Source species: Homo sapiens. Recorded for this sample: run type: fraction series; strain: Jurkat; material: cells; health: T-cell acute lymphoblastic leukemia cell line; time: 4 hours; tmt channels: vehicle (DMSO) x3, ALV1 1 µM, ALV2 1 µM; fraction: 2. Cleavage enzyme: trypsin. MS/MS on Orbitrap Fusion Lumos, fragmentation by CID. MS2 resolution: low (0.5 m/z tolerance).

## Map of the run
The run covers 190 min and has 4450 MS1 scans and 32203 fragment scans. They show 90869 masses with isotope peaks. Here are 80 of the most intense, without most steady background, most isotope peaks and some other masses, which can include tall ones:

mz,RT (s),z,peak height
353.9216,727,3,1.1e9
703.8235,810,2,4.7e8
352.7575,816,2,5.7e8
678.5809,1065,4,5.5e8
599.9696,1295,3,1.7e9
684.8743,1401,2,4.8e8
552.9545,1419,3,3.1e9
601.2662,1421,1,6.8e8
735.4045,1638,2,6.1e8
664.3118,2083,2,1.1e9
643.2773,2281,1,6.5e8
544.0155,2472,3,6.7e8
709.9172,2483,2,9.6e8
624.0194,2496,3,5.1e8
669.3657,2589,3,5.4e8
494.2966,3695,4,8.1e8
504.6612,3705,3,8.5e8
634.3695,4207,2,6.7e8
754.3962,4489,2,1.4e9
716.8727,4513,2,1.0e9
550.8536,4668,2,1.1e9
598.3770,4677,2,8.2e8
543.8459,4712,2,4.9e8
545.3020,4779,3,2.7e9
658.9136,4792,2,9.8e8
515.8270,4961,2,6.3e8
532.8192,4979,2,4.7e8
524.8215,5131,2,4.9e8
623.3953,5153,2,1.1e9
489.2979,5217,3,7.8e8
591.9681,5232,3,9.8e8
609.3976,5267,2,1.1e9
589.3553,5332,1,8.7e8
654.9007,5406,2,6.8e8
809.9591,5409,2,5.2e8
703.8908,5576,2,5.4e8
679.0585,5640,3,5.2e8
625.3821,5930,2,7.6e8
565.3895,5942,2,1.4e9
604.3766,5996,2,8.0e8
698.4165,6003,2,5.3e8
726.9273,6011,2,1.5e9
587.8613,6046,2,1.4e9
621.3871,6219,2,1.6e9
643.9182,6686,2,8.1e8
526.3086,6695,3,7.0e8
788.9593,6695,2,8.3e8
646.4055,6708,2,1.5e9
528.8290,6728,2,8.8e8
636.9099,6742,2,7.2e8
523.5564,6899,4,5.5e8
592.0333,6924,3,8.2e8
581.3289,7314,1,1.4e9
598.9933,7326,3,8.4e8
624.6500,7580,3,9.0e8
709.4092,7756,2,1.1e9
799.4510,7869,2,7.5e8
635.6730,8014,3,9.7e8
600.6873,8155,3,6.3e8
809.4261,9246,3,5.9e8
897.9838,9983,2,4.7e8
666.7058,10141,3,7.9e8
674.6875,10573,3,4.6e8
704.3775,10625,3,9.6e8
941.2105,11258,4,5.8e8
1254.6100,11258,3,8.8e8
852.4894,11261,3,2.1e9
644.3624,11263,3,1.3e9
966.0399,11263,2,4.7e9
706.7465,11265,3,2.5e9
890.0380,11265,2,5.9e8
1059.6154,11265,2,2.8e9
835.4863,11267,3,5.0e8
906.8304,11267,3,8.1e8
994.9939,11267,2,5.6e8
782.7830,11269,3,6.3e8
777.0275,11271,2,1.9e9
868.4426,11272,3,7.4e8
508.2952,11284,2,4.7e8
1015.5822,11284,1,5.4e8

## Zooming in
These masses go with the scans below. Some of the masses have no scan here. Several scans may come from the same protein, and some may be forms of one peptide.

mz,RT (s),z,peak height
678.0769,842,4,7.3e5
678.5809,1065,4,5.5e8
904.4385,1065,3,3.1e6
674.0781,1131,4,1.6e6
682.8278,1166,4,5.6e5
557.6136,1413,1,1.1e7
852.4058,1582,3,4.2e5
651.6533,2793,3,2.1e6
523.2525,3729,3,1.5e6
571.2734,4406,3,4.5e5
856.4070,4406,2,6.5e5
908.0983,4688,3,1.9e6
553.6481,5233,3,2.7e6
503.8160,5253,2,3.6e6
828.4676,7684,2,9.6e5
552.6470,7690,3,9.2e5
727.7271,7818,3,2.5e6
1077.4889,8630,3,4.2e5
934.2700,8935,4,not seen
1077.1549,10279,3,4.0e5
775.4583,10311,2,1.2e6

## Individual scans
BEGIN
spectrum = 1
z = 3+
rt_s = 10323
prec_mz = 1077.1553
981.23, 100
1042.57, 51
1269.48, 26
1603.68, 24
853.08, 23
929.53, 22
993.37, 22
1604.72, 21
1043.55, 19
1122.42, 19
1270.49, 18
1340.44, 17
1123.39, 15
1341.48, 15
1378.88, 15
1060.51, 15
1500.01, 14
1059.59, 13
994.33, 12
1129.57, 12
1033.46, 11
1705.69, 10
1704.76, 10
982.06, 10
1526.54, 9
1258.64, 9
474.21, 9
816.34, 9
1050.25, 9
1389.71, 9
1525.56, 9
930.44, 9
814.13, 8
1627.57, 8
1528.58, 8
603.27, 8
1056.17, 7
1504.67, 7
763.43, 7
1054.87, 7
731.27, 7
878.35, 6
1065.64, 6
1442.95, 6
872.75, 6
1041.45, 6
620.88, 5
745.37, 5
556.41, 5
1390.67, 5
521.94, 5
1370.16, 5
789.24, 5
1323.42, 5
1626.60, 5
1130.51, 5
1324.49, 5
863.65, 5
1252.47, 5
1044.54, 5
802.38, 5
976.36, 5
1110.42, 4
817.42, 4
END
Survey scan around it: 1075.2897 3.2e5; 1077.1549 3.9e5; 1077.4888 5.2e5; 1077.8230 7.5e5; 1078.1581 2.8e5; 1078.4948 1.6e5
Assignments: y(4) (474.21), y(5) (603.27), y(6) (731.27), b(4) (745.37), y(13) 2+ (763.43), b(12) 2+ (802.38), y(14) 2+ (814.13), b(5) (816.34), b(5) 13C (817.42), b(13) 2+ (853.08), y(15) 2+ (863.65), y(7) (878.35), b(6) (929.53), b(6) 13C (930.44), y(8)-NH3 (976.36), b(16) 2+ (981.23), y(8) (993.37), y(8) 13C (994.33), b(7) (1042.57), b(7) 13C (1043.55), y(9) (1122.42), y(9) 13C (1123.39), b(8) (1129.57), b(8) 13C (1130.51), y(10)-NH3 (1252.47), b(9) (1258.64), y(10) (1269.48), y(10) 13C (1270.49), y(11)-NH3 (1323.42), y(11)-NH3 13C (1324.49), y(11) (1340.44), y(11) 13C (1341.48), b(22) 2+ (1378.88), b(10) (1389.71), b(10) 13C (1390.67), b(24) 2+ (1500.01), b(11) (1504.67), y(13) (1525.56), y(13) 13C (1526.54), b(12) (1603.68), b(12) 13C (1604.72), y(14) (1626.60), b(13) (1704.76), b(13) 13C (1705.69)
Peptide: (tmt)-QEEEALLSEMDVTGQAFEDM(ox)QEQNGR (confidence 99%)

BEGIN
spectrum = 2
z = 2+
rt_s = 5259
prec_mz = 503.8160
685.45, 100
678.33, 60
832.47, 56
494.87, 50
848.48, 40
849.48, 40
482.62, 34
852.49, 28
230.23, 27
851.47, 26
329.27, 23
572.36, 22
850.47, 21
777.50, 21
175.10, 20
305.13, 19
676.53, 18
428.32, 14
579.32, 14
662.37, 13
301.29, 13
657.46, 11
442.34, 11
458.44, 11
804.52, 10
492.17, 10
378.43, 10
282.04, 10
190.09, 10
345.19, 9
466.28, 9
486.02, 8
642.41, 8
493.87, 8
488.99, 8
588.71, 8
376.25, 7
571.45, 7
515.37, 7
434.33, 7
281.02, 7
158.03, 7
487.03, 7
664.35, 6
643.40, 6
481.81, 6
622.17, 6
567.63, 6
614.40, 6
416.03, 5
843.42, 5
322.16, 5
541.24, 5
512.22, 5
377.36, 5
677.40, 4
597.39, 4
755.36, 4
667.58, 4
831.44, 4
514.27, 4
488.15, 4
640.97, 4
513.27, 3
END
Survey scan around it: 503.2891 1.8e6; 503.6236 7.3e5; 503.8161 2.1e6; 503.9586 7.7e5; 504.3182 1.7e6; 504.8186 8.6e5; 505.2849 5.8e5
Assignments: y(1)-NH3 (158.03), y(1) (175.10), a(1) (301.29), y(2)-NH3 (305.13), y(2) (322.16), b(1) (329.27), b(2) (428.32), y(4) (492.17), prec-H2O 2+ (494.87), b(3) (515.37), b(4) (572.36), y(5) (579.32), a(5) (657.46), b(5)-H2O (667.58), y(6) (678.33), b(5) (685.45), a(6) (804.52), b(6) (832.47)
Peptide: (tmt)-VVSGLFR (confidence 98%)

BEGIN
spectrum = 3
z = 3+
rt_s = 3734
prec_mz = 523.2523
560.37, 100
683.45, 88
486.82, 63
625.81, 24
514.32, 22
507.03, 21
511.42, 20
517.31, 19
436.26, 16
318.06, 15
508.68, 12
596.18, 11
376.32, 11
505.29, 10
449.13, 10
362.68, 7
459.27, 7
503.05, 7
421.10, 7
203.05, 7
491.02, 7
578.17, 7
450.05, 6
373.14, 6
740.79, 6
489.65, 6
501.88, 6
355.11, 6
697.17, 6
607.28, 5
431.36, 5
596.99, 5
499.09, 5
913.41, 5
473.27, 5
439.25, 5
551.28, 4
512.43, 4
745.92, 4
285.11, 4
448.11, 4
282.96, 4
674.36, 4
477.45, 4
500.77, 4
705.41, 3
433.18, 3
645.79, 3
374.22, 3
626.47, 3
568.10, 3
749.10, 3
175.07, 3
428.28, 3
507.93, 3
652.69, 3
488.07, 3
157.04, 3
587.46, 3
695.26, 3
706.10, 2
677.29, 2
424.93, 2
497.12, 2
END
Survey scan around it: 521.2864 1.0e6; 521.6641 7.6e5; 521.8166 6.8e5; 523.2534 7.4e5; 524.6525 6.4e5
Assignments: a(2) (175.07), b(2) (203.05), b(3) (318.06), y(1) (376.32), y(6) 2+ (436.26), b(4) (449.13), y(7) 2+ (486.82), prec-H2O 3+ (517.31), y(8) 2+ (560.37), b(5)-H2O (578.17), b(5) (596.18), b(5) 13C (596.99), y(9) 2+ (625.81), y(10) 2+ (683.45), b(6) (697.17)
Peptide: SDDMFTFHGPGK(tmt) (confidence 99%)

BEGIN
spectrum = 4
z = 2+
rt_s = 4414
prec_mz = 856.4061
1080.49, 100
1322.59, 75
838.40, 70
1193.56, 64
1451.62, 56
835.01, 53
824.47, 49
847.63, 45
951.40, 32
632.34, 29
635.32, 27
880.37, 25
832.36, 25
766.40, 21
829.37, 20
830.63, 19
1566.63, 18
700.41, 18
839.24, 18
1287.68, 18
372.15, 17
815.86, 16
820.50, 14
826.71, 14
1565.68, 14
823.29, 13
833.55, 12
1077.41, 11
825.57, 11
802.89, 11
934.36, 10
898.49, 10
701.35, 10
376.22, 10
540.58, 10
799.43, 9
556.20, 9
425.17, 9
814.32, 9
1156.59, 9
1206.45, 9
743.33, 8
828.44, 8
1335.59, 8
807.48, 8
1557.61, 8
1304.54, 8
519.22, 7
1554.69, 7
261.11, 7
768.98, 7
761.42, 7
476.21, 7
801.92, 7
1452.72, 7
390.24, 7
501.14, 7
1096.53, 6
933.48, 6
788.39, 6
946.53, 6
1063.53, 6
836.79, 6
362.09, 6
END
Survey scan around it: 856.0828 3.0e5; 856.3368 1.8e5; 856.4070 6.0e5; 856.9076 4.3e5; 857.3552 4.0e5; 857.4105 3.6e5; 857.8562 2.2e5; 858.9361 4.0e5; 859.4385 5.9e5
Assignments: y(2) (261.11), y(3)-H2O (372.15), y(3) (390.24), y(4)-H2O (501.14), y(4) (519.22), y(5) (632.34), b(3)-H2O (635.32), y(6)-H2O (743.33), y(6) (761.42), b(4) (766.40), y(7)-H2O (814.32), y(7) (832.36), y(7) 13C (833.55), prec-H2O 2+ (847.63), b(5) (880.37), b(6)-H2O (933.48), b(6)-NH3 (934.36), y(8) (946.53), b(6) (951.40), b(7)-NH3 (1063.53), b(7) (1080.49), b(8) (1193.56), y(10) (1206.45), b(9)-H2O (1304.54), b(9) (1322.59), y(11) (1335.59), b(10) (1451.62), b(10) 13C (1452.72), b(11) (1565.68)
Peptide: (tmt)-FEM(ox)LNAELEENQ (confidence 99%)

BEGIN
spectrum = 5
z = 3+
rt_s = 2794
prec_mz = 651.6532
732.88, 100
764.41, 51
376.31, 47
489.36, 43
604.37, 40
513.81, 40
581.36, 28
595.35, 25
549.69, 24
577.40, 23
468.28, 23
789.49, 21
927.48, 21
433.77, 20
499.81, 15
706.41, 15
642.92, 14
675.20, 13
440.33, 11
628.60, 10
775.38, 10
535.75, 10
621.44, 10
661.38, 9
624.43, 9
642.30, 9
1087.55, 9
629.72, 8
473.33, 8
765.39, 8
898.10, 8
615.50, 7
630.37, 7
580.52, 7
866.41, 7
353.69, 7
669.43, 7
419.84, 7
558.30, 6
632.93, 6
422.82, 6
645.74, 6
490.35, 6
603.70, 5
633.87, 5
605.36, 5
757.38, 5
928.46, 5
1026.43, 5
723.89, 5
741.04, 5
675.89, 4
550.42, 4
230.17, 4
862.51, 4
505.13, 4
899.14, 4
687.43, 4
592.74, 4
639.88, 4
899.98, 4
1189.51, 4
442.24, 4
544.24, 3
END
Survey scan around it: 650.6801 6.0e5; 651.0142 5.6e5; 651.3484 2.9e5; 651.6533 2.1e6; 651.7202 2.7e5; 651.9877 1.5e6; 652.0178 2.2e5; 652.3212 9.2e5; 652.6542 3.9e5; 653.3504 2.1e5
Assignments: b(4) 2+ (353.69), y(1) (376.31), b(5) 2+ (433.77), b(2) (440.33), y(2) (489.36), y(2) 13C (490.35), b(6) 2+ (513.81), y(6)-NH3 2+ or y(6)-H2O 2+ (535.75), y(6) 2+ (544.24), b(3) (577.40), b(7) 2+ (595.35), y(3) (604.37), y(3) 13C (605.36), y(7) 2+ (624.43), b(8) 2+ (675.20), b(4) (706.41), b(9)-H2O 2+ (723.89), b(9) 2+ (732.88), y(9) 2+ (757.38), y(4) (764.41), y(4) 13C (765.39), b(10) 2+ (789.49), b(5) (866.41), y(5) (927.48), y(5) 13C (928.46), b(6) (1026.43), y(6) (1087.55), b(7) (1189.51)
Peptide: (tmt)-PIHEC(cam)C(cam)YC(cam)DIK(tmt) (confidence 99%)

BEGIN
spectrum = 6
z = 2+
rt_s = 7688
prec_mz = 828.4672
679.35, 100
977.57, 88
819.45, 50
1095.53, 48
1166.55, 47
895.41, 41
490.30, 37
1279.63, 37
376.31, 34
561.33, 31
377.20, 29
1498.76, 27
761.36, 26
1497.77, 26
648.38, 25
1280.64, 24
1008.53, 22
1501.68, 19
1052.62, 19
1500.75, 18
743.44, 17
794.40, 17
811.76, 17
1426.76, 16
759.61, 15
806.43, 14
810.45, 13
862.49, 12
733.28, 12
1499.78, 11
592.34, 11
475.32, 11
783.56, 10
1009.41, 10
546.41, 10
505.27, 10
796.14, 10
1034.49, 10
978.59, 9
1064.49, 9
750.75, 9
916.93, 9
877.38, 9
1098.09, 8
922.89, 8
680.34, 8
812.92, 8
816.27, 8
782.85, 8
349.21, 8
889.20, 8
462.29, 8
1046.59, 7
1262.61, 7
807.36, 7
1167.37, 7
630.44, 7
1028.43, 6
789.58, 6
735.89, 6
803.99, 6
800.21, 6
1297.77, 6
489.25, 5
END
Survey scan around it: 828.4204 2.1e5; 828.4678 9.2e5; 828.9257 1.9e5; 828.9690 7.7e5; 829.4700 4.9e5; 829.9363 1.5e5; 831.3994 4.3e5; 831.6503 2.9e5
Assignments: a(1) (349.21), y(1) (376.31), b(1) (377.20), a(2) (462.29), b(2) (490.30), y(2) (505.27), b(3) (561.33), y(3) (592.34), b(4)-H2O (630.44), b(4) (648.38), y(4) (679.35), y(4) 13C (680.34), b(5)-H2O (743.44), b(5) (761.36), y(5) (794.40), prec-H2O 2+ (819.45), b(6) (862.49), y(6)-H2O (877.38), y(6) (895.41), b(7) (977.57), b(7) 13C (978.59), y(7) (1008.53), y(7) 13C (1009.41), b(8)-H2O (1046.59), b(8) (1064.49), y(8) (1095.53), y(9) (1166.55), y(9) 13C (1167.37), y(10) (1279.63), b(10) (1280.64)
Peptide: (tmt)-FLASLTDSSEK(tmt) (confidence 99%)

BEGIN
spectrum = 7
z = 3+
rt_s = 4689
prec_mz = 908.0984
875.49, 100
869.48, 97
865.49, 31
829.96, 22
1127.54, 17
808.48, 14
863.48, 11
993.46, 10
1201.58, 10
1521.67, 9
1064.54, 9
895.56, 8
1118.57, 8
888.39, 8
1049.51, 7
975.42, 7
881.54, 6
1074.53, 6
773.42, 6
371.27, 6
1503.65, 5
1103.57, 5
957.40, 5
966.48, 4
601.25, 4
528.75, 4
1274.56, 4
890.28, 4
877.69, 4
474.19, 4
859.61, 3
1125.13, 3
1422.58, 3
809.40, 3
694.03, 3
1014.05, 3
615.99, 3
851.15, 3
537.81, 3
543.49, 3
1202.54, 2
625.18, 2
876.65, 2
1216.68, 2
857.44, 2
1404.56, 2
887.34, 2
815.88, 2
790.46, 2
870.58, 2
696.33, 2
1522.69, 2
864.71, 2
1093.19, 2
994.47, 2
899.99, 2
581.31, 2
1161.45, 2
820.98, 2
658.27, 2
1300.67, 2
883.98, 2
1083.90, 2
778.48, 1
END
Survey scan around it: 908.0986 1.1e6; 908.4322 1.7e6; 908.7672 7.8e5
Assignments: y(3) (371.27), b(2) (474.19), y(11) 2+ (601.25), y(5) (625.18), y(6) (696.33), b(5) (773.42), y(8)-H3PO4 (808.48), b(14) 2+ (829.96), b(15) 2+ (865.49), prec-H3PO4 3+ (875.49), b(6) (888.39), y(9)-H3PO4 (895.56), y(9) (993.46), y(9) 13C (994.47), b(18) 2+ (1014.05), b(19) 2+ (1049.51), y(10) (1064.54), b(8) (1074.53), y(11)-H3PO4 (1103.57), y(22) 2+ (1125.13), b(21)-H3PO4 2+ (1127.54), y(11) (1201.58), y(11) 13C (1202.54), b(23) 2+ (1274.56), y(12) (1300.67), b(12)-H2O (1404.56), b(12) (1422.58), b(13)-H2O (1503.65), b(13) (1521.67), b(13) 13C (1522.69)
Peptide: (tmt)-EDALDDSVSSSSVHASPLASS(ph)PVR (confidence 75%) / (tmt)-EDALDDSVSSSSVHASPLAS(ph)SPVR (confidence 20%)
These differ only in where the modification sits.

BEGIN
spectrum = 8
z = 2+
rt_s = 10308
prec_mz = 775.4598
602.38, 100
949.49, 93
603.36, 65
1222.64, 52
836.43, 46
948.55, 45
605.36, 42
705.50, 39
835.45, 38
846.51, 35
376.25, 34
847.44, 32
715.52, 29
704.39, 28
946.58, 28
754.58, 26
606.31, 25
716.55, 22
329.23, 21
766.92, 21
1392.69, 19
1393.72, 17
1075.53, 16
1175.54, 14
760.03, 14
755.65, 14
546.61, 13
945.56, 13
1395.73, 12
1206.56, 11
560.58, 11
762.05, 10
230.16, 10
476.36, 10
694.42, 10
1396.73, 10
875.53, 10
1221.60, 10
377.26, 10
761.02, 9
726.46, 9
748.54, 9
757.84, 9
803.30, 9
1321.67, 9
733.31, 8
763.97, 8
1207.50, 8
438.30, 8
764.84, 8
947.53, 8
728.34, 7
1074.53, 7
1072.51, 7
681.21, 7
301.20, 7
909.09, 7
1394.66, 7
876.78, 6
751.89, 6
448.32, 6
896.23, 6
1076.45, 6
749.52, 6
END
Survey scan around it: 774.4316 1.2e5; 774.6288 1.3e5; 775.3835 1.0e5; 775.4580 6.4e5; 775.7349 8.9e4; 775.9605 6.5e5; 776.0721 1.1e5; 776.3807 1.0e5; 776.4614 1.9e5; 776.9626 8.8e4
Assignments: a(1) (301.20), b(1) (329.23), y(1) (376.25), y(1) 13C (377.26), a(2) (448.32), b(2) (476.36), y(3) (602.38), b(3) (605.36), b(4) (704.39), y(4) (715.52), b(5) (835.45), y(5) (846.51), y(6) (945.56), b(6) (948.55), y(7) (1074.53), y(8) (1221.60)
Peptide: (tmt)-VFEVMLPEK(tmt) (confidence 99%)

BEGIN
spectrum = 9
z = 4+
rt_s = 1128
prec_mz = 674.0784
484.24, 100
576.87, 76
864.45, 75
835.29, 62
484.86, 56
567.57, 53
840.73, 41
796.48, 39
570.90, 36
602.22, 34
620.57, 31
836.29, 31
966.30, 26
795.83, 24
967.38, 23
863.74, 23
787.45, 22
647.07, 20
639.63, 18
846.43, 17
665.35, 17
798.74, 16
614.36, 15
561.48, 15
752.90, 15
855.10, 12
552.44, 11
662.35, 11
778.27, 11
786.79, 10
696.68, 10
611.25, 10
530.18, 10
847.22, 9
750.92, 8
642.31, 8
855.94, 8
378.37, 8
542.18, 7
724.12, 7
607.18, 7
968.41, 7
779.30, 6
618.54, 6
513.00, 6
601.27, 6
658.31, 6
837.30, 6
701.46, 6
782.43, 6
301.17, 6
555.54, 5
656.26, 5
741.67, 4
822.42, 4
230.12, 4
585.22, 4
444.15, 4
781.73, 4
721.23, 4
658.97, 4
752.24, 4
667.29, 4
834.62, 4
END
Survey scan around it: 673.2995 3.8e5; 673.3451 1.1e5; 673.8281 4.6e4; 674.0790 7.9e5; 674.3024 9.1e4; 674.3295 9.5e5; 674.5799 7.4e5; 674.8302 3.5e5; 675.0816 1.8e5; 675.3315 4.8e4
Assignments: b(1) (301.17), b(3) 2+ (378.37), y(4) (444.15), b(5) 2+ (484.24), b(6) 2+ (513.00), y(10) 2+ or b(7)-H2O 2+ (552.44), b(7) 2+ (561.48), b(15) 3+ (576.87), y(5) (607.18), b(9) 2+ (618.54), b(16) 3+ (620.57), b(17) 3+ (639.63), b(10) 2+ or y(21) 3+ (647.07), b(19) 3+ (696.68), y(14) 2+ (701.46), y(6) (721.23), b(12) 2+ (724.12), b(20) 3+ (750.92), b(13) 2+ (752.90), y(7) (778.27), y(7) 13C (779.30), y(17) 2+ or b(14)-H2O 2+ (786.79), b(14) 2+ (795.83), y(8) (835.29), y(8) 13C (836.29), b(23) 3+ (840.73), y(19) 2+ (863.74), y(9) (966.30)
Peptide: (tmt)-APK(tmt)PDGPGGGPGGSHMGGNYGDD(-h2o)R (confidence 45%) / (tmt)-APK(tmt)PDGPGGGPGGSHMGGNYGD(-h2o)DR (confidence 45%)
These differ only in where the modification sits.

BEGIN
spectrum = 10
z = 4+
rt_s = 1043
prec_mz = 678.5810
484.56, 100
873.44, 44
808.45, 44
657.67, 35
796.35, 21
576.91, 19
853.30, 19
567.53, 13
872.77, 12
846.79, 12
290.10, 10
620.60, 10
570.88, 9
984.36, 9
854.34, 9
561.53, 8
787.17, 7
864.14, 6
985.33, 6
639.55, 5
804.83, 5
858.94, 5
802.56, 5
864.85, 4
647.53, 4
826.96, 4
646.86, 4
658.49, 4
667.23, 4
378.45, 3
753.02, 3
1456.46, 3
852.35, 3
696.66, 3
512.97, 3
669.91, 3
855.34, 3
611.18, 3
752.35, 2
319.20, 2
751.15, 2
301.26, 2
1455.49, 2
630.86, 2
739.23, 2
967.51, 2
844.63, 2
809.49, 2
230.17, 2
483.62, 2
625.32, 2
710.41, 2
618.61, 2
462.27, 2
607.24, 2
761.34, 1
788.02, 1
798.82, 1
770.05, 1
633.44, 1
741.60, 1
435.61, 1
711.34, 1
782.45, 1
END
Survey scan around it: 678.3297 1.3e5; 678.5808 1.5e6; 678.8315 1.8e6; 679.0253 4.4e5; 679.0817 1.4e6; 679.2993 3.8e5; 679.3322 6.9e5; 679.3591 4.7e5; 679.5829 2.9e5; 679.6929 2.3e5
Assignments: y(2) (290.10), b(1) (301.26), b(3) 2+ (378.45), b(5) 2+ (484.56), b(6) 2+ (512.97), b(15)-H2O 3+ (570.88), b(15) 3+ (576.91), b(16) 3+ or y(20) 3+ (620.60), y(6) (739.23), b(13) 2+ (752.35), y(7) (796.35), b(22) 3+ (808.45), b(23) 3+ (846.79), b(4) (852.35), y(8) (853.30), y(8) 13C (854.34), y(19) 2+ (872.77), b(5) (967.51), y(9) (984.36), y(9) 13C (985.33)
Peptide: (tmt)-APK(tmt)PDGPGGGPGGSHMGGNYGDDR (confidence 99%)

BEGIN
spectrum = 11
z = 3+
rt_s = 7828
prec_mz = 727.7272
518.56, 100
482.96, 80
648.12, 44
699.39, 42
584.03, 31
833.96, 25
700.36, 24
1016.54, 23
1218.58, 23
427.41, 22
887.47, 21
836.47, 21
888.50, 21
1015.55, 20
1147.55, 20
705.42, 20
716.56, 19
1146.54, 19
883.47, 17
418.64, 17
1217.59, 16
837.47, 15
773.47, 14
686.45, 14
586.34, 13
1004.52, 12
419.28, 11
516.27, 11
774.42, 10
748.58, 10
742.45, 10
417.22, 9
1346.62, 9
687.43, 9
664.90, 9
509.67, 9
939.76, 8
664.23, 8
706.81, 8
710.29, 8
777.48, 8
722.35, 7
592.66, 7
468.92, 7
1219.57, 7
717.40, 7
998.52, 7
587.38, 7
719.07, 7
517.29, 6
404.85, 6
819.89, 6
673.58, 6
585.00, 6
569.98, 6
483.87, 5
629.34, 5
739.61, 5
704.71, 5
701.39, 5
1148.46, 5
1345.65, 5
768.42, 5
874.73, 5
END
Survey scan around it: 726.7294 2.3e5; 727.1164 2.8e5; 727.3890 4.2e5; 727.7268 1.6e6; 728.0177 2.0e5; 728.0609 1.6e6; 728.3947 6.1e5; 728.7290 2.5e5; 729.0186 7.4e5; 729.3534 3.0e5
Assignments: y(3) (417.22), b(5) 2+ (418.64), b(6) 2+ (482.96), y(4) (516.27), b(7) 2+ (518.56), b(8) 2+ (584.03), b(3) (586.34), b(3) 13C (587.38), y(5) (629.34), b(9) 2+ (648.12), y(12) 2+ (673.58), y(6) (686.45), b(4) (699.39), b(4) 13C (700.36), b(11) 2+ (748.58), y(7) (773.47), b(5) (836.47), y(8) (887.47), b(15) 2+ (939.76), y(9)-NH3 (998.52), b(16) 2+ (1004.52), y(9) (1015.55), y(10) (1146.54), y(11) (1217.59), y(12) (1345.65)
Peptide: (tmt)-ENLLHQAMQNSGIVLER (confidence 99%)

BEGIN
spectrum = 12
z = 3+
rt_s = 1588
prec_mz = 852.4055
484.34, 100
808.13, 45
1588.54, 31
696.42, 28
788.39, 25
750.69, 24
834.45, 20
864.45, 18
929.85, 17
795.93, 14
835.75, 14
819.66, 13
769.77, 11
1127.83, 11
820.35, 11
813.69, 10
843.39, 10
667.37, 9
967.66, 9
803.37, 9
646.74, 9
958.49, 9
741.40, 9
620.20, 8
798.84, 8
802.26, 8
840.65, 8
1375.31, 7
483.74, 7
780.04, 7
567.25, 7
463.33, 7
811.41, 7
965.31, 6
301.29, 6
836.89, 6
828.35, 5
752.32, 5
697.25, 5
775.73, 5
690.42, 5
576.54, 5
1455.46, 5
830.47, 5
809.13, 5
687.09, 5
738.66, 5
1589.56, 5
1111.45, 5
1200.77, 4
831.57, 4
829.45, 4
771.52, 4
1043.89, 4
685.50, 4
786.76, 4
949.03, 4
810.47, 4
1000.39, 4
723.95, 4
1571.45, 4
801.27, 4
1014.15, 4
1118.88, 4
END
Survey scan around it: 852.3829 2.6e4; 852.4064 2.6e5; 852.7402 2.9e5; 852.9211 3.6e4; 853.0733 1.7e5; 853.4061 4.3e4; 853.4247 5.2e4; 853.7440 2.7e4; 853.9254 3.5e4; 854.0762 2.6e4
Against scan 10, the neutral mass is about 156.10 Da lighter. The peaks in common include that scan's b(1), b(5), b(5) 2+ and b(22) 3+. Shifted by that mass: scan 10's y(9) to 828.35 (y(8) here).
Assignments: b(1) (301.29), b(5) 2+ (484.34), b(10) 2+ (646.74), b(19) 3+ (696.42), b(12) 2+ (723.95), b(20) 3+ (750.69), b(21) 3+ (769.77), b(14) 2+ (795.93), b(22) 3+ (808.13), y(8) (828.35), b(4)-H2O (834.45), y(19)-H2O 2+ (843.39), b(15) 2+ (864.45), b(16) 2+ (929.85), b(17) 2+ (958.49), y(9) (965.31), b(5) (967.66), y(22) 2+ (1127.83), y(18) (1588.54), y(18) 13C (1589.56)
Peptide: (tmt)-APK(tmt)PDGPGGGPGGSHMGGNYGDD (confidence 90%)

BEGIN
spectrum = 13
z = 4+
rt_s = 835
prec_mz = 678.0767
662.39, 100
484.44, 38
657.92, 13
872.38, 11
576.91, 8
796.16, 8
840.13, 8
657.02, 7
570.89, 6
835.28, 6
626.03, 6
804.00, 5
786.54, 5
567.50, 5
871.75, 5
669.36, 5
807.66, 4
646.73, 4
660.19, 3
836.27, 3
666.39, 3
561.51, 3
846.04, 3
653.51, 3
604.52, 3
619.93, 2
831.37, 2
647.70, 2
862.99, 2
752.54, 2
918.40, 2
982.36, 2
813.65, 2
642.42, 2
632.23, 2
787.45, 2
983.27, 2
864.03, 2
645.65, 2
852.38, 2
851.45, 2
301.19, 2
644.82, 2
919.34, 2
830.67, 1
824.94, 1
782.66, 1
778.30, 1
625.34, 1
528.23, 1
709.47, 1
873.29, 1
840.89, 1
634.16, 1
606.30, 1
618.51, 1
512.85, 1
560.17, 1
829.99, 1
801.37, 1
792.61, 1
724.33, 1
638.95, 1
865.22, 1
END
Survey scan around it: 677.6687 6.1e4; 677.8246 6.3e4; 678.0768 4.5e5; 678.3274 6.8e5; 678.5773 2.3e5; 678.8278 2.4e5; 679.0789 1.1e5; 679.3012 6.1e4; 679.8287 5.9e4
Assignments: none made
Peptide: unknown

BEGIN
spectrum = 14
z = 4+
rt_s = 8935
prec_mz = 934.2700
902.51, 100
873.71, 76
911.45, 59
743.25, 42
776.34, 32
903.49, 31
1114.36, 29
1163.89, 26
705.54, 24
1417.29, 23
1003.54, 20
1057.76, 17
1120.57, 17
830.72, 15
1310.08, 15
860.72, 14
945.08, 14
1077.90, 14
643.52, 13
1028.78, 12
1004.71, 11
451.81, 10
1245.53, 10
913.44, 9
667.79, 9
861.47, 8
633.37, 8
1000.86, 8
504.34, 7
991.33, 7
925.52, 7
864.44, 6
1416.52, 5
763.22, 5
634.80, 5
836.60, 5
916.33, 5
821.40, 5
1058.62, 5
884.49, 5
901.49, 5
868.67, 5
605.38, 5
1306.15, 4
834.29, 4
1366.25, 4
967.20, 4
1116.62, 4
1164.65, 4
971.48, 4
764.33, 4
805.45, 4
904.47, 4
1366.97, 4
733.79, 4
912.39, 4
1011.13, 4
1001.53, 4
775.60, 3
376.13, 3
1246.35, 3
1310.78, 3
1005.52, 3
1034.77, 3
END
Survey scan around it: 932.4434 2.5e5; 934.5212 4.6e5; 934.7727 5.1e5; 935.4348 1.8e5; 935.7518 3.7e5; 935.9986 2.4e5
Assignments: y(1) (376.13), y(6) 2+ (451.81), y(2) (504.34), y(3) (633.37), b(5) 2+ (643.52), b(12) 3+ (667.79), b(14) 3+ (743.25), b(15) 3+ (776.34), y(5) (805.45), b(16) 3+ (830.72), b(9) 2+ (836.60), b(17) 3+ (873.71), y(6)-H2O (884.49), y(6) (902.51), y(6) 13C (903.49), b(18) 3+ (911.45), b(19) 3+ (945.08), y(7) (1003.54), y(7) 13C (1004.71), b(13) 2+ (1057.76), b(23) 3+ (1077.90), b(14) 2+ (1114.36), y(8) (1116.62), b(24) 3+ (1120.57), b(15) 2+ (1163.89), y(9) or b(16) 2+ (1245.53), b(17) 2+ (1310.08), b(18) 2+ (1366.25)
Peptide: (tmt)-K(tmt)K(tmt)PEDSPSDDDVLIVYELTPTAEQK(tmt) (confidence 99%)

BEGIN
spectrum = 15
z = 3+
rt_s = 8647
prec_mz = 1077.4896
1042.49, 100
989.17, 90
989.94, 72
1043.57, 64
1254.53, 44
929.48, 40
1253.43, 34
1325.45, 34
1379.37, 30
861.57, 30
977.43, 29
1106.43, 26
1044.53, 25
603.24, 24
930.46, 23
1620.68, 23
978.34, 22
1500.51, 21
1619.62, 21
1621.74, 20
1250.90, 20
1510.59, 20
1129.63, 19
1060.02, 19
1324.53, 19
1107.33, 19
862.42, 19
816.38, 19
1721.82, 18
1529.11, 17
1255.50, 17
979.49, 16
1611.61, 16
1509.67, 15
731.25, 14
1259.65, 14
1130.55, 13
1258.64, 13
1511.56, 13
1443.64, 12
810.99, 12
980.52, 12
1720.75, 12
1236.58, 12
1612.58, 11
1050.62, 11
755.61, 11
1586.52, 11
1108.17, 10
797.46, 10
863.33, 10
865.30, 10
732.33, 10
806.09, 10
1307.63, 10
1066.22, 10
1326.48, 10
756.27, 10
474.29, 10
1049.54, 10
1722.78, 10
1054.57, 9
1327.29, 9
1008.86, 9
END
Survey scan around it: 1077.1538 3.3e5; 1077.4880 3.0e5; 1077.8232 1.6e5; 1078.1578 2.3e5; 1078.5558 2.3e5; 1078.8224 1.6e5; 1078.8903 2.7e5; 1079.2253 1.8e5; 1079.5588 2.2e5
Assignments: y(4) (474.29), y(5) (603.24), y(6) (731.25), y(13) 2+ (755.61), y(14) 2+ (806.09), b(5) (816.38), b(6) (929.48), b(6) 13C (930.46), y(8) (977.43), y(8) 13C (978.34), b(16) 2+ (989.17), b(7) (1042.49), b(7) 13C (1043.57), y(9) (1106.43), y(9) 13C (1107.33), b(8) (1129.63), b(8) 13C (1130.55), y(10) (1253.43), b(9) (1258.64), y(23) 2+ (1307.63), y(11) (1324.53), y(13) (1509.67), b(12) (1619.62), b(12) 13C (1620.68), b(13) (1720.75)
Peptide: (tmt)-QEEEALLSEM(ox)DVTGQAFEDMQEQNGR picked at isotope +1 (confidence 98%)

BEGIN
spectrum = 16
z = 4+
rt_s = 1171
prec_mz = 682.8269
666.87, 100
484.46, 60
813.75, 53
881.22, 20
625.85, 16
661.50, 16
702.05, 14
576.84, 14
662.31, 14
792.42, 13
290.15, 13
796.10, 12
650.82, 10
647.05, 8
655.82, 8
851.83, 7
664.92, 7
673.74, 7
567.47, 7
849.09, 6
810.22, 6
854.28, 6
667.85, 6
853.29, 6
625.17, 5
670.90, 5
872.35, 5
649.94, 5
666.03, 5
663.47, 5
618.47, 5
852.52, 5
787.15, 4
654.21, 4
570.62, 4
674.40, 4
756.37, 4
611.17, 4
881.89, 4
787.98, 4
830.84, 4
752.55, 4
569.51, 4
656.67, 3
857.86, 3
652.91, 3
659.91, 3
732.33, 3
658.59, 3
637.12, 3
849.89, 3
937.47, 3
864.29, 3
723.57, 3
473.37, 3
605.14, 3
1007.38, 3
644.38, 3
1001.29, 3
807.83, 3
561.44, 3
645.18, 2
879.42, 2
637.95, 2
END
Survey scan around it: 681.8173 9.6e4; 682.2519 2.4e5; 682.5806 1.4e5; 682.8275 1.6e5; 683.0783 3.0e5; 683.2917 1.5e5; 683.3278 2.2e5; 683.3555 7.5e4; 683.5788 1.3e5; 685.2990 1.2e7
Compared with scan 10, the neutral mass is about 16.98 Da heavier. Shared peaks include that scan's b(4), b(5) 2+, b(15) 3+ and y(2). Shifted by that mass, divided by the ion's charge: scan 10's b(22) 3+ to 813.75, y(9) to 1001.29, y(19) 2+ to 881.22.
Assignments: y(2) (290.15), b(5) 2+ (484.46), b(15) 3+ (576.84), y(5) (625.17), b(16) 3+ (625.85), b(10) 2+ (647.05), y(13)-H2O 2+ (661.50), b(19) 3+ (702.05), b(14) 2+ (796.10), b(22) 3+ (813.75), b(4) (852.52), y(8) (854.28), y(19) 2+ (881.22), y(9) (1001.29)
Peptide: (tmt)-APK(tmt)PDGPGGGPGGSHM(ox)GGN(deam)YGDDR (confidence 90%)

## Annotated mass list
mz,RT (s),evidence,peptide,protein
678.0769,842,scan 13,no label,-
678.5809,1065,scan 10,(tmt)-APK(tmt)PDGPGGGPGGSHMGGNYGDDR,FUS
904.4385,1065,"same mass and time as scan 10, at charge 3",(tmt)-APK(tmt)PDGPGGGPGGSHMGGNYGDDR,FUS
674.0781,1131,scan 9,(tmt)-APK(tmt)PDGPGGGPGGSHMGGNYGDD(-h2o)R (site uncertain),FUS
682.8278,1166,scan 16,(tmt)-APK(tmt)PDGPGGGPGGSHM(ox)GGN(deam)YGDDR,FUS
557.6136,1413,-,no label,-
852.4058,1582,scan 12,(tmt)-APK(tmt)PDGPGGGPGGSHMGGNYGDD,FUS
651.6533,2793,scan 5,(tmt)-PIHEC(cam)C(cam)YC(cam)DIK(tmt),SACS
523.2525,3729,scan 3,SDDMFTFHGPGK(tmt),RANBP2
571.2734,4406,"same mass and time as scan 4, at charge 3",(tmt)-FEM(ox)LNAELEENQ,RNF40
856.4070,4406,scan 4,(tmt)-FEM(ox)LNAELEENQ,RNF40
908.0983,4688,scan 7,(tmt)-EDALDDSVSSSSVHASPLASS(ph)PVR (site uncertain),RANBP2 (or a close relative)
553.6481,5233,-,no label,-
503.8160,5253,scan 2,(tmt)-VVSGLFR,SACS
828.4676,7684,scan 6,(tmt)-FLASLTDSSEK(tmt),SACS
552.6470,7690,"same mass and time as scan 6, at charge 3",(tmt)-FLASLTDSSEK(tmt),SACS
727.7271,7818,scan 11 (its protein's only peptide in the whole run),(tmt)-ENLLHQAMQNSGIVLER,E4F1 (rests on one peptide)
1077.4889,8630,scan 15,(tmt)-QEEEALLSEM(ox)DVTGQAFEDMQEQNGR picked at isotope +1,RNF40
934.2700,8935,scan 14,(tmt)-K(tmt)K(tmt)PEDSPSDDDVLIVYELTPTAEQK(tmt),RANBP2
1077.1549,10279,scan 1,(tmt)-QEEEALLSEMDVTGQAFEDM(ox)QEQNGR,RNF40
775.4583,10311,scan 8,(tmt)-VFEVMLPEK(tmt),SACS

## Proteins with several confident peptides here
- Scans 1, 4 and 15: 2 peptides of E3 ubiquitin-protein ligase BRE1B (RNF40, O75150). These scans cover residues 332-343 and 749-774 of its 1001 residues.
- Scans 2, 5, 6 and 8: 4 peptides of Sacsin (SACS, Q9NZJ4). These scans cover residues 906-916, 1394-1404, 3547-3555 and 3880-3886 of its 4579 residues.
- Scans 3, 7 and 14: 3 peptides of E3 SUMO-protein ligase RanBP2 (RANBP2, P49792). These scans cover residues 1128-1139, 2231-2254 and 2621-2645 of its 3224 residues. 1 of the peptides could also come from a close relative.
- Scans 9, 10, 12 and 16: 2 peptides of RNA-binding protein FUS (FUS, P35637). These scans cover residues 449-472 of its 526 residues.